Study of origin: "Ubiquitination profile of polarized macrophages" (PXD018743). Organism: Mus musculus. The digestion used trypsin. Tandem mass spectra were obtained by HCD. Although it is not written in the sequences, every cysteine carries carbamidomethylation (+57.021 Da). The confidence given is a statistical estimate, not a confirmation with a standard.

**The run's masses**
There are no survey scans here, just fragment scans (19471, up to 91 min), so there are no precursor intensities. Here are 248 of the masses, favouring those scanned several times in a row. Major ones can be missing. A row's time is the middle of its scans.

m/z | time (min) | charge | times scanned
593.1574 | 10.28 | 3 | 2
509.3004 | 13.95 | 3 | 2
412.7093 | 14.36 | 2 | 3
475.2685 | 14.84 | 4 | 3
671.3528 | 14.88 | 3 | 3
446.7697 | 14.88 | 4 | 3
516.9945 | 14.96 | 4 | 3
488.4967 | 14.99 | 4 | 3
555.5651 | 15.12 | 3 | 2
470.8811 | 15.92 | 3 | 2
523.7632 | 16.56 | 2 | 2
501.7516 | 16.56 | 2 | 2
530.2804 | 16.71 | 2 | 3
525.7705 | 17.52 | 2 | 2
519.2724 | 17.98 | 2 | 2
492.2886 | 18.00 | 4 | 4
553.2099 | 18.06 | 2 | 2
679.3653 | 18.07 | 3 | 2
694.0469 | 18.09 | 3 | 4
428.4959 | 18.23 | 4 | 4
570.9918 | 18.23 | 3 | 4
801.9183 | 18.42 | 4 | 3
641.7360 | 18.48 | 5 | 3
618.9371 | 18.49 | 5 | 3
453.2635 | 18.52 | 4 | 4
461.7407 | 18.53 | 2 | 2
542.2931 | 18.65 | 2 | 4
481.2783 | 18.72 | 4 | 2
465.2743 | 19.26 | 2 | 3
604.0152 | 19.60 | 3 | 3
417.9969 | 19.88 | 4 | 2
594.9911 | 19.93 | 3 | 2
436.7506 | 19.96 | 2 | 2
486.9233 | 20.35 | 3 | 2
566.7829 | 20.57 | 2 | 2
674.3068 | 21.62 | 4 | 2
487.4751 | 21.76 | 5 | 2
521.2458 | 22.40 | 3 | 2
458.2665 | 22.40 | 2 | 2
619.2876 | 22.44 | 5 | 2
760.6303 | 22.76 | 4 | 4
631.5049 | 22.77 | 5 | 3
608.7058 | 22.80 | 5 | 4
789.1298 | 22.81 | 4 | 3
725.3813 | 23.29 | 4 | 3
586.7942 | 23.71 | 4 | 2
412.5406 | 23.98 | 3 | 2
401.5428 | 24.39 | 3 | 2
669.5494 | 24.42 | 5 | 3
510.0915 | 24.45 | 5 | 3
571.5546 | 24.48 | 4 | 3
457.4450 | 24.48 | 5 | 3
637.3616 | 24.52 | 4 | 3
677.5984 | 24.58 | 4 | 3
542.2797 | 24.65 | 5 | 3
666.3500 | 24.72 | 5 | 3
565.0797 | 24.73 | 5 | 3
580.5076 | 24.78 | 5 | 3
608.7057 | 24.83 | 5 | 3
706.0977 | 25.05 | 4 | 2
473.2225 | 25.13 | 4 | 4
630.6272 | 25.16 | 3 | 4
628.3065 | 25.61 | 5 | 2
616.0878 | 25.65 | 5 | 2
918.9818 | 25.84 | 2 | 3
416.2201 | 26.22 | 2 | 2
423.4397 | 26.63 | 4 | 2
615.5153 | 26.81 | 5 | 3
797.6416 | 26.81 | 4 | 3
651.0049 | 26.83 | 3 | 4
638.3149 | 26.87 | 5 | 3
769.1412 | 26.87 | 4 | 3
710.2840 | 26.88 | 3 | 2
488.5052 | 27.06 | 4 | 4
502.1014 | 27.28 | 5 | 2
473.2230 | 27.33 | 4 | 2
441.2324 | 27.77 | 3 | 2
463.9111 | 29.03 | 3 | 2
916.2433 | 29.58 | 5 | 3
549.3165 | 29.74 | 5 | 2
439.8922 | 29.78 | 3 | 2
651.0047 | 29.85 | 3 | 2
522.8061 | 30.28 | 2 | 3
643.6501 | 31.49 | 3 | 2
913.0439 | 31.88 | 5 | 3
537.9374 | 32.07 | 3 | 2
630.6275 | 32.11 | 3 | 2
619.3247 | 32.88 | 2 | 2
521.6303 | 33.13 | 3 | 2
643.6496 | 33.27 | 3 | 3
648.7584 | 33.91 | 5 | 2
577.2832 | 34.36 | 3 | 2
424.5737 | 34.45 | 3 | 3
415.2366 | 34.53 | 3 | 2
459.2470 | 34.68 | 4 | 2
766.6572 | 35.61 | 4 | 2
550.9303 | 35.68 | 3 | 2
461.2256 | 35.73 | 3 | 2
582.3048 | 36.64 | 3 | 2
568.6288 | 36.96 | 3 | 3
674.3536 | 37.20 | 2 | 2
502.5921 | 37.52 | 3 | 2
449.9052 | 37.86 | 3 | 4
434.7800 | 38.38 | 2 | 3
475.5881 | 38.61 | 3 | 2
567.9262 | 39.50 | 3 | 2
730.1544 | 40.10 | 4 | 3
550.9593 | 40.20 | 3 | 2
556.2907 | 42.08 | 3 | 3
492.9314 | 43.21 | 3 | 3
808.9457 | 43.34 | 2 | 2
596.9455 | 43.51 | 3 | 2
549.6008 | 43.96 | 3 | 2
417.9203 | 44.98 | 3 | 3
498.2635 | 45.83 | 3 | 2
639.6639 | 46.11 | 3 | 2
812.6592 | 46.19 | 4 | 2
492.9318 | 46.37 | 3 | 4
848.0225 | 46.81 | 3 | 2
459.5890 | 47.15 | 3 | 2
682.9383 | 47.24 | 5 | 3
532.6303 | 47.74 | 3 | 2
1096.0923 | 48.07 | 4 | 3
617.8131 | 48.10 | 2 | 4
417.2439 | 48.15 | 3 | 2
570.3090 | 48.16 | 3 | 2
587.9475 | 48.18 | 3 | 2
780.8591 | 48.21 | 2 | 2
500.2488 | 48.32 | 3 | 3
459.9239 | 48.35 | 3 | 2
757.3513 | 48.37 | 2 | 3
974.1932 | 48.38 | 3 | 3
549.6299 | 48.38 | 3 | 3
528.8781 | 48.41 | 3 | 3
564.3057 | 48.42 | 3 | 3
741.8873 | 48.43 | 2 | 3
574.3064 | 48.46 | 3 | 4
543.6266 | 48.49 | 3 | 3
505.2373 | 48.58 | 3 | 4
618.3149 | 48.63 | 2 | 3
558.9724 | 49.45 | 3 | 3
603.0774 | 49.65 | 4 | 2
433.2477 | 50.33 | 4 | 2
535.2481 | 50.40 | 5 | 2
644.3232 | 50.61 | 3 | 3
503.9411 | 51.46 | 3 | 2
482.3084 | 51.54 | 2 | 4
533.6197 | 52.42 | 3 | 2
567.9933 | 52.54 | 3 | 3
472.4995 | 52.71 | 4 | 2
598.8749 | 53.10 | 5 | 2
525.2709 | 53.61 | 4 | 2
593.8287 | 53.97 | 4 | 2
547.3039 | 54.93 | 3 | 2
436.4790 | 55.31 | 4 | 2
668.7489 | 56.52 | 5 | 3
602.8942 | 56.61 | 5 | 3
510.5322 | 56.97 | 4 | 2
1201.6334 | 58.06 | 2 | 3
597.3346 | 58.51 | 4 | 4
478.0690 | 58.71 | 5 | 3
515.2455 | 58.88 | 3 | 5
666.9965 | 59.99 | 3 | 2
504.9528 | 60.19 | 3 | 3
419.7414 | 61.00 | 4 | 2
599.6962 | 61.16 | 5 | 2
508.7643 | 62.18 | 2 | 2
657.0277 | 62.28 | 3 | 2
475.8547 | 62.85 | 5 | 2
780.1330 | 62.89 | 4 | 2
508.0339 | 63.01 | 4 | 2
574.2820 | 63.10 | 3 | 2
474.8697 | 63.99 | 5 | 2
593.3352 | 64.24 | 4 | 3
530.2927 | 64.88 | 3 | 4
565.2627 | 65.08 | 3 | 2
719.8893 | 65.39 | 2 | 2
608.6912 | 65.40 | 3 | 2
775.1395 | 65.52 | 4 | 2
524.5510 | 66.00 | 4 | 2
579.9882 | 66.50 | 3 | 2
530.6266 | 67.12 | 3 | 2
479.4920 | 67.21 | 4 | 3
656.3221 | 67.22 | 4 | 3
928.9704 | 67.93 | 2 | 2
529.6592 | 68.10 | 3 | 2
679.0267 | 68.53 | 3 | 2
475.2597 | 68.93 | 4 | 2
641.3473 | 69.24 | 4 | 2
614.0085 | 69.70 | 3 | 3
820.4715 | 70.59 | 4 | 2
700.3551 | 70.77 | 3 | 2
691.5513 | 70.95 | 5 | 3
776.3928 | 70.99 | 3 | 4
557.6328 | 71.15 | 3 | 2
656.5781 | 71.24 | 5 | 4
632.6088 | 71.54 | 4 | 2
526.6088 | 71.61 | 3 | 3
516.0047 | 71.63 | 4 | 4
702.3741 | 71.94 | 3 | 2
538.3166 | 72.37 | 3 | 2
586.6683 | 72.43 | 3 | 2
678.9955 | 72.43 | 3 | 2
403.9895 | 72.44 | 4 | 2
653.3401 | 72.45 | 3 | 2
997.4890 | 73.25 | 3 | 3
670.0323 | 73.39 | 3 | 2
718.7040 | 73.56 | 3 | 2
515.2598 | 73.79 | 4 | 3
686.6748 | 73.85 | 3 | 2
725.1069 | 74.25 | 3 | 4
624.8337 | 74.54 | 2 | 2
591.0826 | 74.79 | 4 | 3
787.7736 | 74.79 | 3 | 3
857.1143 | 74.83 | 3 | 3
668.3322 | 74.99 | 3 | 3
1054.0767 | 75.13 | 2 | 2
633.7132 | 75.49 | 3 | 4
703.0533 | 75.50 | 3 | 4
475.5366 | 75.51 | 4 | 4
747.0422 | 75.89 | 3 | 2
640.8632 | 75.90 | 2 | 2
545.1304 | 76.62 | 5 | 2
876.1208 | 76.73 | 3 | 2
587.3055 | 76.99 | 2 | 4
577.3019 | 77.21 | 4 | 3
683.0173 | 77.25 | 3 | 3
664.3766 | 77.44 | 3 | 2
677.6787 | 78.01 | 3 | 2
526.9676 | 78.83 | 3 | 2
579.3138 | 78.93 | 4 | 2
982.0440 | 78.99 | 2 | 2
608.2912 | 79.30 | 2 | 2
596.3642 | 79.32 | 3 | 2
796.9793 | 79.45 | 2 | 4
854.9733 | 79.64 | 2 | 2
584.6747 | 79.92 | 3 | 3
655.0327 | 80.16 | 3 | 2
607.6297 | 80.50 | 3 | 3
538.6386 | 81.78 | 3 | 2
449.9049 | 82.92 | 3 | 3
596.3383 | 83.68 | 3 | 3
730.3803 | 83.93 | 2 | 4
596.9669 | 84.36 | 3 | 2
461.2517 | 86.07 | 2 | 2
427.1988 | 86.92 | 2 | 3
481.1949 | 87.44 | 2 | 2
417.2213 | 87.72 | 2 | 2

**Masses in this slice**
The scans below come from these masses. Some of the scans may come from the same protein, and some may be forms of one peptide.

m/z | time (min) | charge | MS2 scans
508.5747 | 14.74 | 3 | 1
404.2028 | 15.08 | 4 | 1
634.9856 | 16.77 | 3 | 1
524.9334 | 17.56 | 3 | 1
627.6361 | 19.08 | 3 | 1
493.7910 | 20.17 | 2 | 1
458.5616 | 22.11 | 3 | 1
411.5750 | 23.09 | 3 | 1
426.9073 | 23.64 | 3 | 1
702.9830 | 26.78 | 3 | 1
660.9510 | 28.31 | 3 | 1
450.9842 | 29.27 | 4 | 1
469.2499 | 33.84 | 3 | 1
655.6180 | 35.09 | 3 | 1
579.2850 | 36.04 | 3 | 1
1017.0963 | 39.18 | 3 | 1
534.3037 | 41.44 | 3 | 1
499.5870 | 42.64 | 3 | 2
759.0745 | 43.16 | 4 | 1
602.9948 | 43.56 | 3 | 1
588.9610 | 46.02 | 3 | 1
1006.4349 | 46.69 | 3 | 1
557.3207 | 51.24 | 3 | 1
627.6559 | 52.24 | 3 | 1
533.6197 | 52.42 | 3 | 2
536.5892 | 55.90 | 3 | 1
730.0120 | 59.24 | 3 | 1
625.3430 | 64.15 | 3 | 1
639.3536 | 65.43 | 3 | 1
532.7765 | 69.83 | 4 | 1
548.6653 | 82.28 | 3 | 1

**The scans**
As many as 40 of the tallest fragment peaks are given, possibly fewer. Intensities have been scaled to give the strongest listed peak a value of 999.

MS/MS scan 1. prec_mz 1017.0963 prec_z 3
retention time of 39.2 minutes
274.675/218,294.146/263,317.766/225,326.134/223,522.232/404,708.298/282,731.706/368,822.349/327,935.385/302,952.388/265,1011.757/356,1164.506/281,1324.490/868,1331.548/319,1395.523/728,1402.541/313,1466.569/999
Proposed sequence: QVDGDNSHVEM(ox)K(gg)LAADEEENADNNM(ox)K
ID confidence: 90%
Protein: Transferrin receptor protein 1 (Tfrc, Q62351)
Fragment annotation: y2 +M(ox)K = 294.146 | y4 +NN = 522.232 | y6 +AD = 708.298 | y7 +N = 822.349 | y11 = 1324.490 | y12 +A = 1395.523 | y13 +A = 1466.569 | b3-NH3 = 326.134 | b9-NH3 = 935.385

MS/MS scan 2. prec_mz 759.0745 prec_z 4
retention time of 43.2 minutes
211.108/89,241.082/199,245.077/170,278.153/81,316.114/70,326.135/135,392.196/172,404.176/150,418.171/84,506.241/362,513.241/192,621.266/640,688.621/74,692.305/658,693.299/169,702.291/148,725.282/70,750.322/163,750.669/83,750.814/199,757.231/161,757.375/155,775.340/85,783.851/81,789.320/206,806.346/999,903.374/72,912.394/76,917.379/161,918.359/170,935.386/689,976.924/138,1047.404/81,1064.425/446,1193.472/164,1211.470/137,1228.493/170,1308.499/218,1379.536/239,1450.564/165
Relative to scan 1, this peptide measures about 16.00 Da lighter. Moved by the same mass: that scan's y2 to 278.153, y4 to 506.241, y6 to 692.305, y7 to 806.346, y11 to 1308.499.
Proposed sequence: QVDGDNSHVEM(ox)K(gg)LAADEEENADNNMK
ID confidence: 99%
Protein: Transferrin receptor protein 1 (Tfrc, Q62351)
Fragment annotation: y2 +MK = 278.153 | y3 +N = 392.196 | y4 +N = 506.241 | y5 +D = 621.266 | y6 +A = 692.305 | y7 +N = 806.346 | y8 +E = 935.386 | y9 +E = 1064.425 | y10 +E = 1193.472 | y11 +D = 1308.499 | y12 +A = 1379.536 | y13 +A = 1450.564 | y16++ +M(ox)K(gg)L = 976.924 | y24++++ = 702.291 | b11 = 1228.493 | y7-NH3 = 789.320 | y8-H2O = 917.379 | y8-NH3 = 918.359 | y9-NH3 = 1047.404 | b2-NH3 = 211.108 | b3-NH3 = 326.135 | b8-H2O++ = 418.171 | b11-NH3 = 1211.470 | b13-NH3++ = 783.851 | b16-NH3++ = 912.394 | internal DE = 245.077 | internal ADE = 316.114

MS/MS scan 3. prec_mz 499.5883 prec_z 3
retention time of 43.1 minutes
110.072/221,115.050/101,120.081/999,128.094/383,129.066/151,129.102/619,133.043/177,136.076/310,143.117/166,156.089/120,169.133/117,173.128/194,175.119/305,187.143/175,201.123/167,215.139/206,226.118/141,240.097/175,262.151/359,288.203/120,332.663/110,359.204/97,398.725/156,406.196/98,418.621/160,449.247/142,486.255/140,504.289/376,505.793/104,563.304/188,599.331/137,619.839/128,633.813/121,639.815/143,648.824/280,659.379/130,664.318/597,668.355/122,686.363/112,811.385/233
Proposed sequence: DKLELSFCK(gg)SR
ID confidence: 99%
Protein: N-myc-interactor (Nmi, O35309)
Fragment annotation: y1 +R = 175.119 | y2 +S = 262.151 | y3 +K(gg) = 504.289 | y4 +C = 664.318 | y4++ = 332.663 | y5 +F = 811.385 | y5++ = 406.196 | b4 = 486.255 | b6 +LS = 686.363 | b2-H2O = 226.118 | b6-H2O = 668.355 | internal LS-CO = 173.128 | internal LS = 201.123 | imm F = 120.081 | imm C(cam) = 133.043

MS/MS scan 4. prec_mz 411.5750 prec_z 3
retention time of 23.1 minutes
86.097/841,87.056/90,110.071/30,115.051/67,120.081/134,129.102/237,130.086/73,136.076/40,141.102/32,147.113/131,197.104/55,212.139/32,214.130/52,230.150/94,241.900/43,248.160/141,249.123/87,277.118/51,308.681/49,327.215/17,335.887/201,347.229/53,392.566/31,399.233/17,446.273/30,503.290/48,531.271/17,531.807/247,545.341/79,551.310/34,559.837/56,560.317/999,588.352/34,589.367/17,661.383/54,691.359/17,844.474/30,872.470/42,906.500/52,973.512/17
Proposed sequence: IGRPGYK(gg)VTK
ID confidence: 99%
Protein: Splicing factor 3A subunit 2 (Sf3a2, G3UVU2)
Fragment annotation: y1 +K = 147.113 | y2 +T = 248.160 | y3 +V = 347.229 | y4 +K(gg) = 589.367 | y7 +PGY = 906.500 | y8++ +R = 531.807 | y9++ +G = 560.317 | b3 +IGR = 327.215 | y1-H2O = 129.102 | y1-NH3 = 130.086 | y2-H2O = 230.150 | y9-H2O++ = 551.310 | internal GR = 214.130 | imm L/I = 86.097 | imm Y = 136.076

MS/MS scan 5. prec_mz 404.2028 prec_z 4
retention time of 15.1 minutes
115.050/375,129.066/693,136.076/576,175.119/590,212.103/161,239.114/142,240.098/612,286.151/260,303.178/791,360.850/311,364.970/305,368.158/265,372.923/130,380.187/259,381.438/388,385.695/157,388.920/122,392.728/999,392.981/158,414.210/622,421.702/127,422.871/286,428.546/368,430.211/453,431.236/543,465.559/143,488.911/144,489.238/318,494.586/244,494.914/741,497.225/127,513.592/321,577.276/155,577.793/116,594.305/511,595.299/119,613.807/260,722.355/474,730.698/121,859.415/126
Proposed sequence: QQQQK(gg)HQYQQR
ID confidence: 99%
Protein: Eukaryotic translation initiation factor 3 subunit H (Eif3h, Q91WK2)
Fragment annotation: y1 +R = 175.119 | y2 +Q = 303.178 | y3 +Q = 431.236 | y4 +Y = 594.305 | y5 +Q = 722.355 | y6 +H = 859.415 | y6++ = 430.211 | y2-NH3 = 286.151 | y3-NH3 = 414.210 | y4-NH3 = 577.276 | y6-NH3++ = 421.702 | b2-H2O = 239.114 | b2-NH3 = 240.098 | b3-NH3 = 368.158 | imm Y = 136.076

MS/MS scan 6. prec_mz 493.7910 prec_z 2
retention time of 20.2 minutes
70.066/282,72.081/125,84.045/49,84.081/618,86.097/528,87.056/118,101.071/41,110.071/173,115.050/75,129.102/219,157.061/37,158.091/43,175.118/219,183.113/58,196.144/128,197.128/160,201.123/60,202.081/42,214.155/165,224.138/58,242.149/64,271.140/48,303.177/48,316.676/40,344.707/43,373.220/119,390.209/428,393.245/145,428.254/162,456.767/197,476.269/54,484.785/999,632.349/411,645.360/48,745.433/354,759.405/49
Proposed sequence: QLIK(gg)SQR
ID confidence: 99%
Protein: Phosphatidylinositol 3,4,5-trisphosphate 5-phosphatase 2 (Inppl1, Q6P549)
Fragment annotation: y1 +R = 175.118 | y2 +Q = 303.177 | y3 +S = 390.209 | y4 +K(gg) = 632.349 | y4++ = 316.676 | y5 +I = 745.433 | y5++ = 373.220 | b2 +QL = 242.149 | y1-NH3 = 158.091 | b2-H2O = 224.138 | a1 = 101.071 | a2 = 214.155 | precursor-H2O++ = 484.785 | imm Q-NH3 = 84.045 | imm L/I = 86.097

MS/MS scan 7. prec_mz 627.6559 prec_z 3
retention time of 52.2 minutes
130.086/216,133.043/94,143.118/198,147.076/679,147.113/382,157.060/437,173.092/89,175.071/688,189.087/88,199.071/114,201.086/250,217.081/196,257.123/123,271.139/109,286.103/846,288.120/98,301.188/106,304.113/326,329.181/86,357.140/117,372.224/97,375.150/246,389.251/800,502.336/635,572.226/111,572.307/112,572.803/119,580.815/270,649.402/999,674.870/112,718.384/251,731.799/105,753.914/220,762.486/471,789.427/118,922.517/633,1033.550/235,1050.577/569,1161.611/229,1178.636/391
Proposed sequence: SSEAASGIQQCLFLK(gg)K
ID confidence: 99%
Protein: E3 ubiquitin-protein ligase TRIM32 (Trim32, Q8CH72)
Fragment annotation: y1 +K = 147.113 | y2 +K(gg) = 389.251 | y3 +L = 502.336 | y4 +F = 649.402 | y5 +L = 762.486 | y6 +C = 922.517 | y7 +Q = 1050.577 | y8 +Q = 1178.636 | y10++ +GI = 674.870 | y11++ +S = 718.384 | y12++ +A = 753.914 | y13++ +A = 789.427 | b2 +SS = 175.071 | b3 +E = 304.113 | b4 +A = 375.150 | y1-NH3 = 130.086 | y2-NH3 = 372.224 | y7-NH3 = 1033.550 | y8-NH3 = 1161.611 | b2-H2O = 157.060 | b3-H2O = 286.103 | b4-H2O = 357.140 | b7-H2O = 572.226 | a2 = 147.076 | internal EA-CO = 173.092 | internal SE-CO = 189.087 | internal SE-H2O = 199.071 | internal EA = 201.086 | internal SE = 217.081 | internal QQ = 257.123 | internal SEA = 288.120 | internal ASGI = 329.181 | imm C(cam) = 133.043

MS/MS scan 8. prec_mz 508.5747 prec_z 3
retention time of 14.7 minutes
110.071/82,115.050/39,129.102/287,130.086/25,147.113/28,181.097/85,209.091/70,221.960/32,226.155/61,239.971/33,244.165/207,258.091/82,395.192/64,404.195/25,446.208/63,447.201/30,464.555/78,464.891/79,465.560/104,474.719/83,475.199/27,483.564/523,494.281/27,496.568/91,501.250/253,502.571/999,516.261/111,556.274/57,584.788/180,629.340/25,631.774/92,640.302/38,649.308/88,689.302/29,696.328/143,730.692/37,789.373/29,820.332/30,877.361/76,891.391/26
Proposed sequence: EPEHK(gg)CKPCPK
ID confidence: 99%
Protein: C-type lectin domain family 12 member A (Clec12a, Q504P2)
Fragment annotation: y1 +K = 147.113 | y2 +P = 244.165 | y3 +C = 404.195 | y4 +P = 501.250 | y5 +K = 629.340 | y6 +C = 789.373 | y6++ = 395.192 | y7++ +K(gg) = 516.261 | y8++ +H = 584.788 | y9++ +E = 649.308 | y10+++ +P = 465.560 | b10++ = 689.302 | y1-H2O = 129.102 | y1-NH3 = 130.086 | y2-H2O = 226.155 | y9-H2O++ = 640.302 | b2-H2O = 209.091 | b4-H2O = 475.199 | b6-H2O = 877.361 | b9-H2O++ = 631.774 | precursor-H2O+++ = 502.571 | internal PC = 258.091 | imm H = 110.071

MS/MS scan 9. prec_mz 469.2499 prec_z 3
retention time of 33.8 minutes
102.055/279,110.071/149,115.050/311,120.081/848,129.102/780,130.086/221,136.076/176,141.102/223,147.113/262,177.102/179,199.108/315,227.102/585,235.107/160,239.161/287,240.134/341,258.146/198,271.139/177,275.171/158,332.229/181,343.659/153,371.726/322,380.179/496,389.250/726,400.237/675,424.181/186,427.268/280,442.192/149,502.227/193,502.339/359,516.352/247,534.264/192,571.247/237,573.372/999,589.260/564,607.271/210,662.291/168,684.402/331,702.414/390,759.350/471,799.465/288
Proposed sequence: EKDFSPEALK(gg)K
ID confidence: 99%
Protein: Eukaryotic translation initiation factor 3 subunit H (Eif3h, Q91WK2)
Fragment annotation: y1 +K = 147.113 | y2 +K(gg) = 389.250 | y3 +L = 502.339 | y4 +A = 573.372 | y5 +E = 702.414 | y6 +P = 799.465 | y6++ = 400.237 | b2 +EK = 258.146 | b5 +DFS = 607.271 | y1-H2O = 129.102 | y1-NH3 = 130.086 | y5-H2O = 684.402 | b2-H2O = 240.134 | b4-H2O = 502.227 | b5-H2O = 589.260 | b6-H2O++ = 343.659 | a1 = 102.055 | internal PE-CO = 199.108 | internal PE = 227.102 | internal FS = 235.107 | internal ALK(gg) = 427.268 | imm F = 120.081

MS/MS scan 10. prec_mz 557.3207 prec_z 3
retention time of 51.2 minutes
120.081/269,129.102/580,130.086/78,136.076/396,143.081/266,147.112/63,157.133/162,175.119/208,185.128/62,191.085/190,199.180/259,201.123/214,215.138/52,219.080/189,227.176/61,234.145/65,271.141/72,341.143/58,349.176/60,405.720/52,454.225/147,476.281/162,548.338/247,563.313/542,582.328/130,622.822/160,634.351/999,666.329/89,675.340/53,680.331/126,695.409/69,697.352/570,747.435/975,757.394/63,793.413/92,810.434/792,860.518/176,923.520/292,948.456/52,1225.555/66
Proposed sequence: DLKPENLLLASK(gg)SK
ID confidence: 99%
Protein: Calcium/calmodulin-dependent protein kinase type II subunit delta (Camk2d, Q6PHZ2)
Fragment annotation: y1 +K = 147.112 | y2 +S = 234.145 | y3 +K(gg) = 476.281 | y4 +S = 563.313 | y5 +A = 634.351 | y6 +L = 747.435 | y7 +L = 860.518 | b6 = 697.352 | b6++ = 349.176 | b7 +L = 810.434 | b7++ = 405.720 | b8 +L = 923.520 | y1-H2O = 129.102 | y1-NH3 = 130.086 | b7-NH3 = 793.413 | a2 = 201.123 | internal LA-CO = 157.133 | internal LA = 185.128 | internal LL-CO = 199.180 | internal LL = 227.176 | internal PEN = 341.143 | internal PENL = 454.225

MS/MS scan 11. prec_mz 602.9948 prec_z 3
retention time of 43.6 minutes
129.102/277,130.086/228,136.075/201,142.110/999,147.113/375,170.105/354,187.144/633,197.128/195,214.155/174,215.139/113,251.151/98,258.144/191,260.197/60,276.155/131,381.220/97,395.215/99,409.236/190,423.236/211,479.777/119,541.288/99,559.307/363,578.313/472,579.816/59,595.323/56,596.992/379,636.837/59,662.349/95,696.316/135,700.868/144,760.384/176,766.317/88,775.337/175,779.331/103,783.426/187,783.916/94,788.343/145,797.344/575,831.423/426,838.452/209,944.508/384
Proposed sequence: QLK(gg)ELHLAENQIEK
ID confidence: 99%
Protein: Leucine-rich repeat-containing protein 40 (Lrrc40, Q9CRC8)
Fragment annotation: y1 +K = 147.113 | y2 +E = 276.155 | y6 = 760.384 | y7 +A = 831.423 | y8 +L = 944.508 | y9++ +H = 541.288 | y11++ +EL = 662.349 | y12++ +K(gg) = 783.426 | y1-H2O = 129.102 | y1-NH3 = 130.086 | y2-H2O = 258.144 | b4-H2O = 595.323 | b6-H2O++ = 423.236 | b7-H2O++ = 479.777 | b9-H2O++ = 579.816 | b10-H2O++ = 636.837 | b11-H2O++ = 700.868 | a2 = 214.155 | precursor-H2O+++ = 596.992

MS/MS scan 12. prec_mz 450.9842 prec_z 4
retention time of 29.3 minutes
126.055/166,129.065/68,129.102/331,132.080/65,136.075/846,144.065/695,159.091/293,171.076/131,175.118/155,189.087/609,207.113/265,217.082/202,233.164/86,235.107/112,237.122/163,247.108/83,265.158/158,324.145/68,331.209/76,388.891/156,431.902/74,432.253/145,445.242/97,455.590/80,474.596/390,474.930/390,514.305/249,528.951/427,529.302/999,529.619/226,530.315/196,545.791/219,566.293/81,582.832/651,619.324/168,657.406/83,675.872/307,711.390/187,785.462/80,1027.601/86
Proposed sequence: DTYAWHK(gg)QKPTGVR
ID confidence: 98%
Protein: Phosphatidylinositol 3,4,5-trisphosphate 5-phosphatase 2 (Inppl1, Q6P549)
Fragment annotation: y1 +R = 175.118 | y3 +GV = 331.209 | y4 +T = 432.253 | y5++ +P = 265.158 | y6 +K = 657.406 | y7 +Q = 785.462 | y8 +K(gg) = 1027.601 | y8++ = 514.305 | y9++ +H = 582.832 | y9+++ = 388.891 | y10++ +W = 675.872 | y11++ +A = 711.390 | y11+++ = 474.596 | y12+++ +Y = 528.951 | b2 +DT = 217.082 | a2 = 189.087 | internal YA-CO = 207.113 | internal YA = 235.107 | internal WH = 324.145 | imm Y = 136.075 | imm W = 159.091 | y11+++ M+1 = 474.930

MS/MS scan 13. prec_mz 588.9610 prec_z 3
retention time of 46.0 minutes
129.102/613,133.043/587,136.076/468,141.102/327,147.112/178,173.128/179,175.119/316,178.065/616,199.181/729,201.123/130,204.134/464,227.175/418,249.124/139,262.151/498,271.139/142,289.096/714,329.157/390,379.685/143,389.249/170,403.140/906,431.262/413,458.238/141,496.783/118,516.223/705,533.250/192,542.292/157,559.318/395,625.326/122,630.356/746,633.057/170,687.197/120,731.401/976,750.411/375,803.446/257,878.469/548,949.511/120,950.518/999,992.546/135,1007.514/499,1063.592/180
Proposed sequence: CQNIK(gg)EFTAQNLGK
ID confidence: 99%
Protein: Eukaryotic translation initiation factor 3 subunit H (Eif3h, Q91WK2)
Fragment annotation: y1 +K = 147.112 | y2 +G = 204.134 | y4 +NL = 431.262 | y5 +Q = 559.318 | y6 +A = 630.356 | y7 +T = 731.401 | y8 +F = 878.469 | y9 +E = 1007.514 | y10++ +K(gg) = 625.326 | b2 +CQ = 289.096 | b3 +N = 403.140 | b4 +I = 516.223 | b5++ +K(gg) = 379.685 | y1-H2O = 129.102 | y5-NH3 = 542.292 | a1 = 133.043 | internal FT = 249.124

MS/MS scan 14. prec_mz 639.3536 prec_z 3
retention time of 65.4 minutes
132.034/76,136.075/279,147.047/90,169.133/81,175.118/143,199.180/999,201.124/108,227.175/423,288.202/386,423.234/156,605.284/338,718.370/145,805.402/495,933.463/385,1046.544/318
Proposed sequence: LIISSNK(gg)LQSLSDDLR
ID confidence: 99%
Protein: Leucine-rich repeat-containing protein 40 (Lrrc40, Q9CRC8)
Fragment annotation: y1 +R = 175.118 | y2 +L = 288.202 | y5 +SDD = 605.284 | y6 +L = 718.370 | y7 +S = 805.402 | y8 +Q = 933.463 | y9 +L = 1046.544 | b2 +LI = 227.175 | a2 = 199.180 | internal IS = 201.124

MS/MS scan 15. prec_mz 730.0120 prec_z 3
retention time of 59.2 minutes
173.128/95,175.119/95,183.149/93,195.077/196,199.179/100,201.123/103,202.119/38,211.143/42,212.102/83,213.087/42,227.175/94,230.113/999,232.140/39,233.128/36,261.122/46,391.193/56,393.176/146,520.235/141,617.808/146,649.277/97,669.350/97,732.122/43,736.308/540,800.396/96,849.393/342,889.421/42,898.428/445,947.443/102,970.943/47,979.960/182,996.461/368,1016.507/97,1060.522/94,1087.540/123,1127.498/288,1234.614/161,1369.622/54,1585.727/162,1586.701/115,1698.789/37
Proposed sequence: TQYPLSEK(gg)MFLSEESER
ID confidence: 99%
Protein: C-type lectin domain family 12 member A (Clec12a, Q504P2)
Fragment annotation: y1 +R = 175.119 | y3 +SE = 391.193 | y4 +E = 520.235 | y5 +E = 649.277 | y6 +S = 736.308 | y7 +L = 849.393 | y8 +F = 996.461 | y9 +M = 1127.498 | y13 = 1698.789 | y14++ +P = 898.428 | y15++ +Y = 979.960 | b2 +TQ = 230.113 | b3 +Y = 393.176 | y14-H2O++ = 889.421 | b2-H2O = 212.102 | b2-NH3 = 213.087 | a2 = 202.119 | internal LS-CO = 173.128 | internal PL-CO = 183.149 | internal LS = 201.123 | internal PL = 211.143 | internal YP-CO = 233.128 | internal YP = 261.122 | internal PLSEK(gg)M = 800.396

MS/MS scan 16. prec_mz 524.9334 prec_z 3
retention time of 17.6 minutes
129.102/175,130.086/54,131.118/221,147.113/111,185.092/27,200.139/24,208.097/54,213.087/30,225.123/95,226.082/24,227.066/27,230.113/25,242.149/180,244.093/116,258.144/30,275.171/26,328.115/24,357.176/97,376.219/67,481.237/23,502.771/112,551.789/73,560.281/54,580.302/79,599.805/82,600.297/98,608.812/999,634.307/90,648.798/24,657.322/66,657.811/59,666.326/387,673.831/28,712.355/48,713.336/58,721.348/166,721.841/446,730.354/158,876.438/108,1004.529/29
Proposed sequence: IQDPDKK(gg)EETQK
ID confidence: 95%
Other candidates: IQDPDK(gg)KEETQK (5%)
The site of the modification is ambiguous.
Protein: C-type lectin domain family 12 member A (Clec12a, Q504P2)
Fragment annotation for the leading candidate: y1 +K = 147.113 | y2 +Q = 275.171 | y3 +T = 376.219 | y5 +EE = 634.307 | y6 +K(gg) = 876.438 | y7 +K = 1004.529 | y7++ = 502.771 | y8++ +D = 560.281 | y9++ +P = 608.812 | y10++ +D = 666.326 | y11++ +Q = 730.354 | b2 +IQ = 242.149 | b3 +D = 357.176 | y1-H2O = 129.102 | y1-NH3 = 130.086 | y2-NH3 = 258.144 | y9-H2O++ = 599.805 | y9-NH3++ = 600.297 | y10-H2O++ = 657.322 | y10-NH3++ = 657.811 | y11-H2O++ = 721.348 | y11-NH3++ = 721.841 | b2-NH3 = 225.123 | internal DP-CO = 185.092 | internal DP = 213.087 | internal TQ = 230.113 | internal QD = 244.093 | internal DPD = 328.115

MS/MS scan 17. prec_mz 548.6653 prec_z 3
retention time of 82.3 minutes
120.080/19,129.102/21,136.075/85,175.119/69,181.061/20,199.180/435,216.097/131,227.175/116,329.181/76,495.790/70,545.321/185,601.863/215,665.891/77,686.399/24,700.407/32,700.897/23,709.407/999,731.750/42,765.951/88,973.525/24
Proposed sequence: unknown

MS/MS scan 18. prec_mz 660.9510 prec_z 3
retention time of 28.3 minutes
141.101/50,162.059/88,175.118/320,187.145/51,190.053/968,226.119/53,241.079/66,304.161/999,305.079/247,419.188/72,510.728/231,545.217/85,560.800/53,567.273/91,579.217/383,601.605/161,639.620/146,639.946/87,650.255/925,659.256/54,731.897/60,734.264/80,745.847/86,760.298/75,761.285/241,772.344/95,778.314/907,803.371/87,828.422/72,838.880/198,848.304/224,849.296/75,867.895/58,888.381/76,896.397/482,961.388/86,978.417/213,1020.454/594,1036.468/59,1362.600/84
Proposed sequence: (ac)-M(ox)DADKDNIK(gg)QACDER
ID confidence: 99%
Protein: N-myc-interactor (Nmi, O35309)
Fragment annotation: y1 +R = 175.118 | y2 +E = 304.161 | y3 +D = 419.188 | y4 +C = 579.217 | y5 +A = 650.255 | y6 +Q = 778.314 | y7 +K(gg) = 1020.454 | y7++ = 510.728 | y8++ +I = 567.273 | y10 +DN = 1362.600 | y11++ +K = 745.847 | y12++ +D = 803.371 | y13++ +A = 838.880 | y14++ +D = 896.397 | b1 +(ac)-M(ox) = 190.053 | b2 +D = 305.079 | b6 = 734.264 | b7 +N = 848.304 | b8 +I = 961.388 | y6-H2O = 760.298 | y6-NH3 = 761.285 | b2-CH4SO = 241.079 | a1 = 162.059 | precursor-CH4SO+++ = 639.620

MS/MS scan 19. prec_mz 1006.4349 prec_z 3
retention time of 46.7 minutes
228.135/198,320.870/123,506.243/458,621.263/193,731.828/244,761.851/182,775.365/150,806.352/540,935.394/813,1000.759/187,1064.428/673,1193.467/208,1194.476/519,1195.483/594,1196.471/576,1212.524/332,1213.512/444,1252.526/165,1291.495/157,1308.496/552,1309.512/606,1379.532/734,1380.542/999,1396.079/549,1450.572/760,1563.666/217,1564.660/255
Against scan 2, this peptide measures about 15.99 Da lighter. Shared peaks include scan 2's y5, y7, y8, y9, y10, y11, y12 and y13.
Proposed sequence: QVDGDNSHVEMK(gg)LAADEEENADNNMK
ID confidence: 90%
Protein: Transferrin receptor protein 1 (Tfrc, Q62351)
Fragment annotation: y4 = 506.243 | y5 +D = 621.263 | y7 +NA = 806.352 | y8 +E = 935.394 | y9 +E = 1064.428 | y10 +E = 1193.467 | y11 +D = 1308.496 | y12 +A = 1379.532 | y13 +A = 1450.572 | y14 +L = 1563.666 | b2 +QV = 228.135 | y11-NH3 = 1291.495 | b11-H2O = 1194.476 | b11-NH3 = 1195.483 | b13-H2O++ = 775.365 | precursor-NH3+++ = 1000.759 | y12 M+1 = 1380.542 | y14 M+1 = 1564.660

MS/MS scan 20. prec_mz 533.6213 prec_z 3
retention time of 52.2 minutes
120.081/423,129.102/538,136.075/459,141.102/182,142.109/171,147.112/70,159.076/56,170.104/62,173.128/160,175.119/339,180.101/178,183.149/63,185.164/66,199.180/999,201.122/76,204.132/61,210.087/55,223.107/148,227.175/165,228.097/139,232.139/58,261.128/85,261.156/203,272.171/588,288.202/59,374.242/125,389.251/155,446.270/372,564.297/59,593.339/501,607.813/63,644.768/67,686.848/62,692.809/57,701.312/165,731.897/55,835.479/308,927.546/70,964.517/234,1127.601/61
Proposed sequence: LIGTSYEK(gg)FGTIR
ID confidence: 99%
Protein: TBC1 domain family member 9 (Tbc1d9, Q3UYK3)
Fragment annotation: y1 +R = 175.119 | y2 +I = 288.202 | y3 +T = 389.251 | y4 +G = 446.270 | y5 +F = 593.339 | y6 +K(gg) = 835.479 | y7 +E = 964.517 | y8 +Y = 1127.601 | y8++ = 564.297 | y9++ +S = 607.813 | y11++ +GT = 686.848 | b2 +LI = 227.175 | a2 = 199.180 | internal GT = 159.076 | imm F = 120.081 | imm Y = 136.075

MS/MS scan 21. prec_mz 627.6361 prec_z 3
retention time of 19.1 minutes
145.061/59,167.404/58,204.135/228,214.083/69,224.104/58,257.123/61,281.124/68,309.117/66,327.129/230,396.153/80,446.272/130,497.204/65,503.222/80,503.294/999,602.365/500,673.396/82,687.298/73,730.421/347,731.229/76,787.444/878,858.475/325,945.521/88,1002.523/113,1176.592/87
Proposed sequence: EGTGSTATSSGSAGGAVGK(gg)GK
ID confidence: 99%
Protein: Eukaryotic translation initiation factor 3 subunit H (Eif3h, Q91WK2)
Fragment annotation: y2 +GK = 204.135 | y3 +K(gg) = 446.272 | y4 +G = 503.294 | y5 +V = 602.365 | y6 +A = 673.396 | y7 +G = 730.421 | y8 +G = 787.444 | y9 +A = 858.475 | y10 +S = 945.521 | y11 +G = 1002.523 | y13 +SS = 1176.592 | b4-H2O = 327.129 | b8-H2O = 687.298 | internal GS = 145.061 | internal AGGA = 257.123

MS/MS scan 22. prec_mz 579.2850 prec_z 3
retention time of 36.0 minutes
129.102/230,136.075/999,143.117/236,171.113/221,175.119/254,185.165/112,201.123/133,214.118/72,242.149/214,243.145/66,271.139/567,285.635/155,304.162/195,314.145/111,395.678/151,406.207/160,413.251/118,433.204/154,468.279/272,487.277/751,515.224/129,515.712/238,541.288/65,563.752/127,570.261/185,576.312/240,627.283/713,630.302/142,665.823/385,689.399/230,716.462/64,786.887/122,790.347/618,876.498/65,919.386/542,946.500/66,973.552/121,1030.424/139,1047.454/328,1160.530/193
Proposed sequence: YK(gg)AVLQEYGHEER
ID confidence: 99%
Protein: E3 ubiquitin-protein ligase TRIM32 (Trim32, Q8CH72)
Fragment annotation: y1 +R = 175.119 | y2 +E = 304.162 | y3 +E = 433.204 | y4 +H = 570.261 | y4++ = 285.635 | y5 +G = 627.283 | y5++ = 314.145 | y6 +Y = 790.347 | y6++ = 395.678 | y7 +E = 919.386 | y8 +Q = 1047.454 | y9 +L = 1160.530 | y10++ +V = 630.302 | y11++ +A = 665.823 | y12++ +K(gg) = 786.887 | b2 +YK(gg) = 406.207 | b4 +AV = 576.312 | b5 +L = 689.399 | b7 +QE = 946.500 | y8-NH3 = 1030.424 | y8-H2O++ = 515.224 | y8-NH3++ = 515.712 | internal AV-CO = 143.117 | internal AV = 171.113 | internal LQ = 242.149 | internal K(gg)AV = 413.251 | imm Y = 136.075

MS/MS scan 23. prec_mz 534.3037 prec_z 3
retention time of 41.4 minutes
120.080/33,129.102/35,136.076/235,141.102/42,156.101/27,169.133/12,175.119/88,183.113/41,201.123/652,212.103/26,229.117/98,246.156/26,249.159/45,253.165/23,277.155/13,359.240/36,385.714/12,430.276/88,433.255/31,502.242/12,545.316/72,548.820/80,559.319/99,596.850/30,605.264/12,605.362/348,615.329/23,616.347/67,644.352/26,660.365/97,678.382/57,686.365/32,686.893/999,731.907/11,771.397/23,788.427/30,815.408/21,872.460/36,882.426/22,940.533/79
Proposed sequence: DLYIRPNIAQK(gg)R
ID confidence: 99%
Protein: FACT complex subunit SPT16 (Supt16h, Q920B9)
Fragment annotation: y1 +R = 175.119 | y3 +QK(gg) = 545.316 | y4 +A = 616.347 | y7 +PNI = 940.533 | y8++ +R = 548.820 | y9++ +I = 605.362 | y10++ +Y = 686.893 | b2 +DL = 229.117 | b7 = 872.460 | y9-NH3++ = 596.850 | y10-NH3++ = 678.382 | a2 = 201.123 | internal PN = 212.103 | internal LY-CO = 249.159 | internal LY = 277.155 | internal YIR = 433.255 | imm Y = 136.076

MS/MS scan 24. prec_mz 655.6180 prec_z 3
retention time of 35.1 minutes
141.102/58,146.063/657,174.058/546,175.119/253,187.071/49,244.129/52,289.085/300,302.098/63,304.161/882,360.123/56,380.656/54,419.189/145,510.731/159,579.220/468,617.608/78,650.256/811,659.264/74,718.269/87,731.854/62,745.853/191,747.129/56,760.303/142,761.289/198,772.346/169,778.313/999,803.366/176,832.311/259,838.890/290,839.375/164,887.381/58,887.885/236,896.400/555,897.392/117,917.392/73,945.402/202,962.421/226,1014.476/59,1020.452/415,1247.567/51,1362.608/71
Compared with scan 18, the neutral mass is about 16.00 Da lighter. Shared peaks include that scan's y6, y7, y7++, y10, y11++, y12++, y13++ and y14++. Moved by the same mass: that scan's b1 to 174.058, b2 to 289.085, b6 to 718.269, b7 to 832.311, b8 to 945.402.
Proposed sequence: (ac)-MDADKDNIK(gg)QACDER
ID confidence: 99%
Protein: N-myc-interactor (Nmi, O35309)
Fragment annotation: y1 +R = 175.119 | y2 +E = 304.161 | y3 +D = 419.189 | y4 +C = 579.220 | y5 +A = 650.256 | y6 +Q = 778.313 | y7 +K(gg) = 1020.452 | y7++ = 510.731 | y9 +NI = 1247.567 | y10 +D = 1362.608 | y11++ +K = 745.853 | y12++ +D = 803.366 | y13++ +A = 838.890 | y14++ +D = 896.400 | b1 +(ac)-M = 174.058 | b2 +D = 289.085 | b3 +A = 360.123 | b6 +DKD = 718.269 | b7 +N = 832.311 | b8 +I = 945.402 | y6-H2O = 760.303 | y6-NH3 = 761.289 | y6-H2O++ = 380.656 | y14-NH3++ = 887.885 | a1 = 146.063 | internal DA = 187.071 | internal DK = 244.129 | internal DAD = 302.098

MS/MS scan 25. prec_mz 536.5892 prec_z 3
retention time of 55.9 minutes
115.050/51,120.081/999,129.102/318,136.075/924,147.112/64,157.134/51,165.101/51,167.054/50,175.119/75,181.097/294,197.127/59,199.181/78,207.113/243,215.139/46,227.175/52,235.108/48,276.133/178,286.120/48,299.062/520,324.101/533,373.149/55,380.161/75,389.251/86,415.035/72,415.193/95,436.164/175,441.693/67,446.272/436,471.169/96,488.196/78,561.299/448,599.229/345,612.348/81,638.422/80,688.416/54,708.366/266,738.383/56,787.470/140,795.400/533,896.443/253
Proposed sequence: YCFQITSFDGK(gg)K
ID confidence: 99%
Protein: DCC-interacting protein 13-alpha (Appl1, Q8K3H0)
Fragment annotation: y1 +K = 147.112 | y2 +K(gg) = 389.251 | y3 +G = 446.272 | y4 +D = 561.299 | y5 +F = 708.366 | y6 +S = 795.400 | y7 +T = 896.443 | b2 +YC = 324.101 | b3 +F = 471.169 | b4 +Q = 599.229 | y1-H2O = 129.102 | internal IT-H2O = 197.127 | internal SF-CO = 207.113 | internal IT = 215.139 | internal SF = 235.108 | internal FQ = 276.133 | internal DGK(gg) = 415.193 | internal CFQ = 436.164 | imm F = 120.081 | imm Y = 136.075

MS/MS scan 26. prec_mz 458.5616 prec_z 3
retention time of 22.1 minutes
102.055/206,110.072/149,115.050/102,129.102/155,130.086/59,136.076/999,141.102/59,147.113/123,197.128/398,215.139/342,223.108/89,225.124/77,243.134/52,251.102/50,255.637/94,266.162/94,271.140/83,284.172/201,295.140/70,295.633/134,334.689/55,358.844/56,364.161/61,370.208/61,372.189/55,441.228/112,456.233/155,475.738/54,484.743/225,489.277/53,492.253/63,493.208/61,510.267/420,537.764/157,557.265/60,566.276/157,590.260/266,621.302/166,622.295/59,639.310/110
Proposed sequence: ELYSK(gg)EPEHK
ID confidence: 99%
Protein: C-type lectin domain family 12 member A (Clec12a, Q504P2)
Fragment annotation: y1 +K = 147.113 | y2 +H = 284.172 | y4 +PE = 510.267 | y4++ = 255.637 | y5 +E = 639.310 | y6++ +K(gg) = 441.228 | y7++ +S = 484.743 | y8++ +Y = 566.276 | b2 +EL = 243.134 | y1-H2O = 129.102 | y1-NH3 = 130.086 | y2-H2O = 266.162 | y4-H2O = 492.253 | y5-H2O = 621.302 | y7-H2O++ = 475.738 | y8-H2O++ = 557.265 | b2-H2O = 225.124 | a1 = 102.055 | a2 = 215.139 | internal YS-CO = 223.108 | internal YS = 251.102 | internal PEH = 364.161 | internal K(gg)E = 372.189 | internal EPEH = 493.208 | imm H = 110.072 | imm Y = 136.076

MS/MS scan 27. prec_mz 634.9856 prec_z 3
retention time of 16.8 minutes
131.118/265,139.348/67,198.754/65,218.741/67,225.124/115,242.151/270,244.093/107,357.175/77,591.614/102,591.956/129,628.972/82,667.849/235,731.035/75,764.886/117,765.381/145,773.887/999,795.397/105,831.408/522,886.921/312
Proposed sequence: IQDPDKK(gg)EETQKSDK
ID confidence: 20%
Other candidates: IQDPDK(gg)KEETQKSDK (15%); IQDPDKKEETQK(gg)SDK (15%); IQDPDKKEETQKSDK(gg) (5%)
The site of the modification is ambiguous.
Protein: C-type lectin domain family 12 member A (Clec12a, Q504P2), if the peptide is right
Fragment annotation for the leading candidate: y10++ = 667.849 | y12++ +PD = 773.887 | y13++ +D = 831.408 | b2 +IQ = 242.151 | b3 +D = 357.175 | y12-H2O++ = 764.886 | y12-NH3++ = 765.381 | y14-NH3++ = 886.921 | b2-NH3 = 225.124 | precursor-H2O+++ = 628.972 | internal QD = 244.093

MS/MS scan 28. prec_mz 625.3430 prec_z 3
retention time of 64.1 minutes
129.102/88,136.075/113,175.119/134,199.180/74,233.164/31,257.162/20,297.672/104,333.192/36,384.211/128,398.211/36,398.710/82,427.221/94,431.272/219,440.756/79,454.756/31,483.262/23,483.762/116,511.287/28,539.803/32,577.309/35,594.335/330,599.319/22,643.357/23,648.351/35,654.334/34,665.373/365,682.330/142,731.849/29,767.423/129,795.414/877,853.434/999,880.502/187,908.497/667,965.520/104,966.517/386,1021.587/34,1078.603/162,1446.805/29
Proposed sequence: FGRYSALIIGMAYGAKR
ID confidence: 99%
Protein: ATP synthase F(0) complex subunit e, mitochondrial (Atp5me, Q06185)
Fragment annotation: y1 +R = 175.119 | y4 +GAK = 431.272 | y5 +Y = 594.335 | y5++ = 297.672 | y6 +A = 665.373 | y6++ = 333.192 | y7++ +M = 398.710 | y8 +G = 853.434 | y8++ = 427.221 | y9 +I = 966.517 | y9++ = 483.762 | b6 = 682.330 | b7 +L = 795.414 | b7++ = 398.211 | b8 +I = 908.497 | b8++ = 454.756 | b9 +I = 1021.587 | b10 +G = 1078.603 | b10++ = 539.803 | y5-NH3 = 577.309 | y6-NH3 = 648.351 | a6 = 654.334 | a7 = 767.423 | a8 = 880.502 | internal GAK = 257.162 | imm Y = 136.075

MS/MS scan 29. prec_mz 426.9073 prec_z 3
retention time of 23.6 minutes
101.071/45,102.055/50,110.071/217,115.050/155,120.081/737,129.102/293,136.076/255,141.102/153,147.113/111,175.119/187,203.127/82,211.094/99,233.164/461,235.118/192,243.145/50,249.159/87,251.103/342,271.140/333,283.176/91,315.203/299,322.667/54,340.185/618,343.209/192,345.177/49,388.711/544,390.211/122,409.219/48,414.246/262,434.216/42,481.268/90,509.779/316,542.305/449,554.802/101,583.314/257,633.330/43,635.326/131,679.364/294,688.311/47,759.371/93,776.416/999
Proposed sequence: LFK(gg)PHQAPAR
ID confidence: 99%
Protein: Eukaryotic translation initiation factor 3 subunit H (Eif3h, Q91WK2)
Fragment annotation: y1 +R = 175.119 | y3 +PA = 343.209 | y4 +A = 414.246 | y5 +Q = 542.305 | y6 +H = 679.364 | y6++ = 340.185 | y7 +P = 776.416 | y7++ = 388.711 | y8++ +K(gg) = 509.779 | y9++ +F = 583.314 | a2 = 233.164 | internal PH = 235.118 | internal FK(gg) = 390.211 | internal PHQA = 434.216 | imm Q = 101.071 | imm H = 110.071 | imm F = 120.081

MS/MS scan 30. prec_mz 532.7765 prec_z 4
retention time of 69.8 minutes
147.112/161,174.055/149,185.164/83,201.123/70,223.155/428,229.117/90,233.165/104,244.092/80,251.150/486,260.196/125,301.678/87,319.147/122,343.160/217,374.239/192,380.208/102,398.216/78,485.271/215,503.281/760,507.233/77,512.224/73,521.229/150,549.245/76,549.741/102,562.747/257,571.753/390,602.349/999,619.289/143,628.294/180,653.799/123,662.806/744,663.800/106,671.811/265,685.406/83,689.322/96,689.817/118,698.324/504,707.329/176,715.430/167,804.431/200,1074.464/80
Proposed sequence: HIFW(diox)GSGSHTLSALVENLK
ID confidence: 80%
Protein: Transferrin receptor protein 1 (Tfrc, Q62351), if the peptide is right
Fragment annotation: y1 +K = 147.112 | y2 +L = 260.196 | y3 +N = 374.239 | y4 +E = 503.281 | y5 +V = 602.349 | y5++ = 301.678 | y6 +L = 715.430 | b2 +HI = 251.150 | b3 +F = 398.216 | b9++ = 521.229 | b10++ +T = 571.753 | b11++ +L = 628.294 | b12++ +S = 671.811 | b13++ +A = 707.329 | y4-H2O = 485.271 | b3-H2O = 380.208 | b9-H2O++ = 512.224 | b10-H2O++ = 562.747 | b11-H2O++ = 619.289 | b12-H2O++ = 662.806 | b13-H2O++ = 698.324 | a2 = 223.155 | internal LS = 201.123 | internal VE = 229.117 | internal EN = 244.092 | internal VEN = 343.160

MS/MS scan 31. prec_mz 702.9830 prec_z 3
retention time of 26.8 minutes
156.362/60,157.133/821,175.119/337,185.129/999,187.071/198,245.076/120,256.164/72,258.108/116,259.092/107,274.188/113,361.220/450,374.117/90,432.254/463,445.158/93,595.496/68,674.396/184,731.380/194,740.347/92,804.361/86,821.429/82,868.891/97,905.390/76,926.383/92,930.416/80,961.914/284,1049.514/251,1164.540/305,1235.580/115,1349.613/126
Proposed sequence: LAADEEENADNNM(ox)K(gg)ASVR
ID confidence: 99%
Protein: Transferrin receptor protein 1 (Tfrc, Q62351)
Fragment annotation: y1 +R = 175.119 | y2 +V = 274.188 | y3 +S = 361.220 | y4 +A = 432.254 | y5 +K(gg) = 674.396 | y6 +M(ox) = 821.429 | y8 +NN = 1049.514 | y9 +D = 1164.540 | y10 +A = 1235.580 | y11 +N = 1349.613 | y13++ +EE = 804.361 | y14++ +E = 868.891 | y15++ +D = 926.383 | y16++ +A = 961.914 | b2 +LA = 185.129 | b3 +A = 256.164 | a2 = 157.133 | internal AD = 187.071 | internal DE = 245.076 | internal AAD = 258.108 | internal EE = 259.092 | internal DEE = 374.117 | internal ADEE = 445.158

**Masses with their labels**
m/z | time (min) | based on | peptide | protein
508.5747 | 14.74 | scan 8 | EPEHK(gg)CKPCPK | Clec12a
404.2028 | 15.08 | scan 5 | QQQQK(gg)HQYQQR | Eif3h
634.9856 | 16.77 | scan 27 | IQDPDKK(gg)EETQKSDK (only a guess) | Clec12a, if the peptide is right
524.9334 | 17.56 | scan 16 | IQDPDKK(gg)EETQK (site uncertain) | Clec12a
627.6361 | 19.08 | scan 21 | EGTGSTATSSGSAGGAVGK(gg)GK | Eif3h
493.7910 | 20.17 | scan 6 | QLIK(gg)SQR | Inppl1
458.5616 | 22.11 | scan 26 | ELYSK(gg)EPEHK | Clec12a
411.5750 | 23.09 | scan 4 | IGRPGYK(gg)VTK | Sf3a2
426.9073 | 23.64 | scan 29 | LFK(gg)PHQAPAR | Eif3h
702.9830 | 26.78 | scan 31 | LAADEEENADNNM(ox)K(gg)ASVR | Tfrc
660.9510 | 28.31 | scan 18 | (ac)-M(ox)DADKDNIK(gg)QACDER | Nmi
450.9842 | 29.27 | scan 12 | DTYAWHK(gg)QKPTGVR | Inppl1
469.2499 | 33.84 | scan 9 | EKDFSPEALK(gg)K | Eif3h
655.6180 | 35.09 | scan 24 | (ac)-MDADKDNIK(gg)QACDER | Nmi
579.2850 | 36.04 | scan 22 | YK(gg)AVLQEYGHEER | Trim32
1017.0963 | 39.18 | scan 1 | QVDGDNSHVEM(ox)K(gg)LAADEEENADNNM(ox)K | Tfrc
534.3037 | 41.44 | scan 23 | DLYIRPNIAQK(gg)R | Supt16h
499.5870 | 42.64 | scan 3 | DKLELSFCK(gg)SR | Nmi
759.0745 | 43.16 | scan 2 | QVDGDNSHVEM(ox)K(gg)LAADEEENADNNMK | Tfrc
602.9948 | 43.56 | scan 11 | QLK(gg)ELHLAENQIEK | Lrrc40
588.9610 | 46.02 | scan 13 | CQNIK(gg)EFTAQNLGK | Eif3h
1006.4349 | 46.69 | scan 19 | QVDGDNSHVEMK(gg)LAADEEENADNNMK | Tfrc
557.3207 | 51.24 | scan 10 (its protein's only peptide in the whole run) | DLKPENLLLASK(gg)SK | Camk2d (rests on one peptide)
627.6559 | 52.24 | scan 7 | SSEAASGIQQCLFLK(gg)K | Trim32
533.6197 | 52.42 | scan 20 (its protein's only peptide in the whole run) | LIGTSYEK(gg)FGTIR | Tbc1d9 (rests on one peptide)
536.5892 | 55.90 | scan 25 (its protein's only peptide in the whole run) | YCFQITSFDGK(gg)K | Appl1 (rests on one peptide)
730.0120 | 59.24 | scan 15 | TQYPLSEK(gg)MFLSEESER | Clec12a
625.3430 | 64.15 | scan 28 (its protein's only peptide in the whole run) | FGRYSALIIGMAYGAKR | Atp5me (rests on one peptide)
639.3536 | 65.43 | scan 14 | LIISSNK(gg)LQSLSDDLR | Lrrc40
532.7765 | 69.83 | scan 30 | HIFW(diox)GSGSHTLSALVENLK (uncertain) | Tfrc, if the peptide is right
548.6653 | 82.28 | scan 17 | no label | -

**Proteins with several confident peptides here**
- Scans 1, 2, 19 and 31: 2 peptides of Transferrin receptor protein 1 (Tfrc, Q62351). These scans cover residues 28-57 of its 763 residues. Scan 30 may belong here too.
- Scans 3, 18 and 24: 2 peptides of N-myc-interactor (Nmi, O35309). These scans cover residues 1-15 and 176-186 of its 314 residues.
- Scans 5, 9, 13, 21 and 29: 5 peptides of Eukaryotic translation initiation factor 3 subunit H (Eif3h, Q91WK2). These scans cover residues 6-26, 179-189, 270-280, 304-313 and 327-340 of its 352 residues.
- Scans 6 and 12: 2 peptides of Phosphatidylinositol 3,4,5-trisphosphate 5-phosphatase 2 (Inppl1, Q6P549). These scans cover residues 367-373 and 670-683 of its 1257 residues.
- Scans 7 and 22: 2 peptides of E3 ubiquitin-protein ligase TRIM32 (Trim32, Q8CH72). These scans cover residues 182-194 and 347-362 of its 655 residues.
- Scans 8, 15, 16 and 26: 4 peptides of C-type lectin domain family 12 member A (Clec12a, Q504P2). These scans cover residues 12-23, 120-135 and 199-215 of its 267 residues. Scan 27 may belong here too.
- Scans 11 and 14: 2 peptides of Leucine-rich repeat-containing protein 40 (Lrrc40, Q9CRC8). These scans cover residues 87-102 and 266-279 of its 602 residues.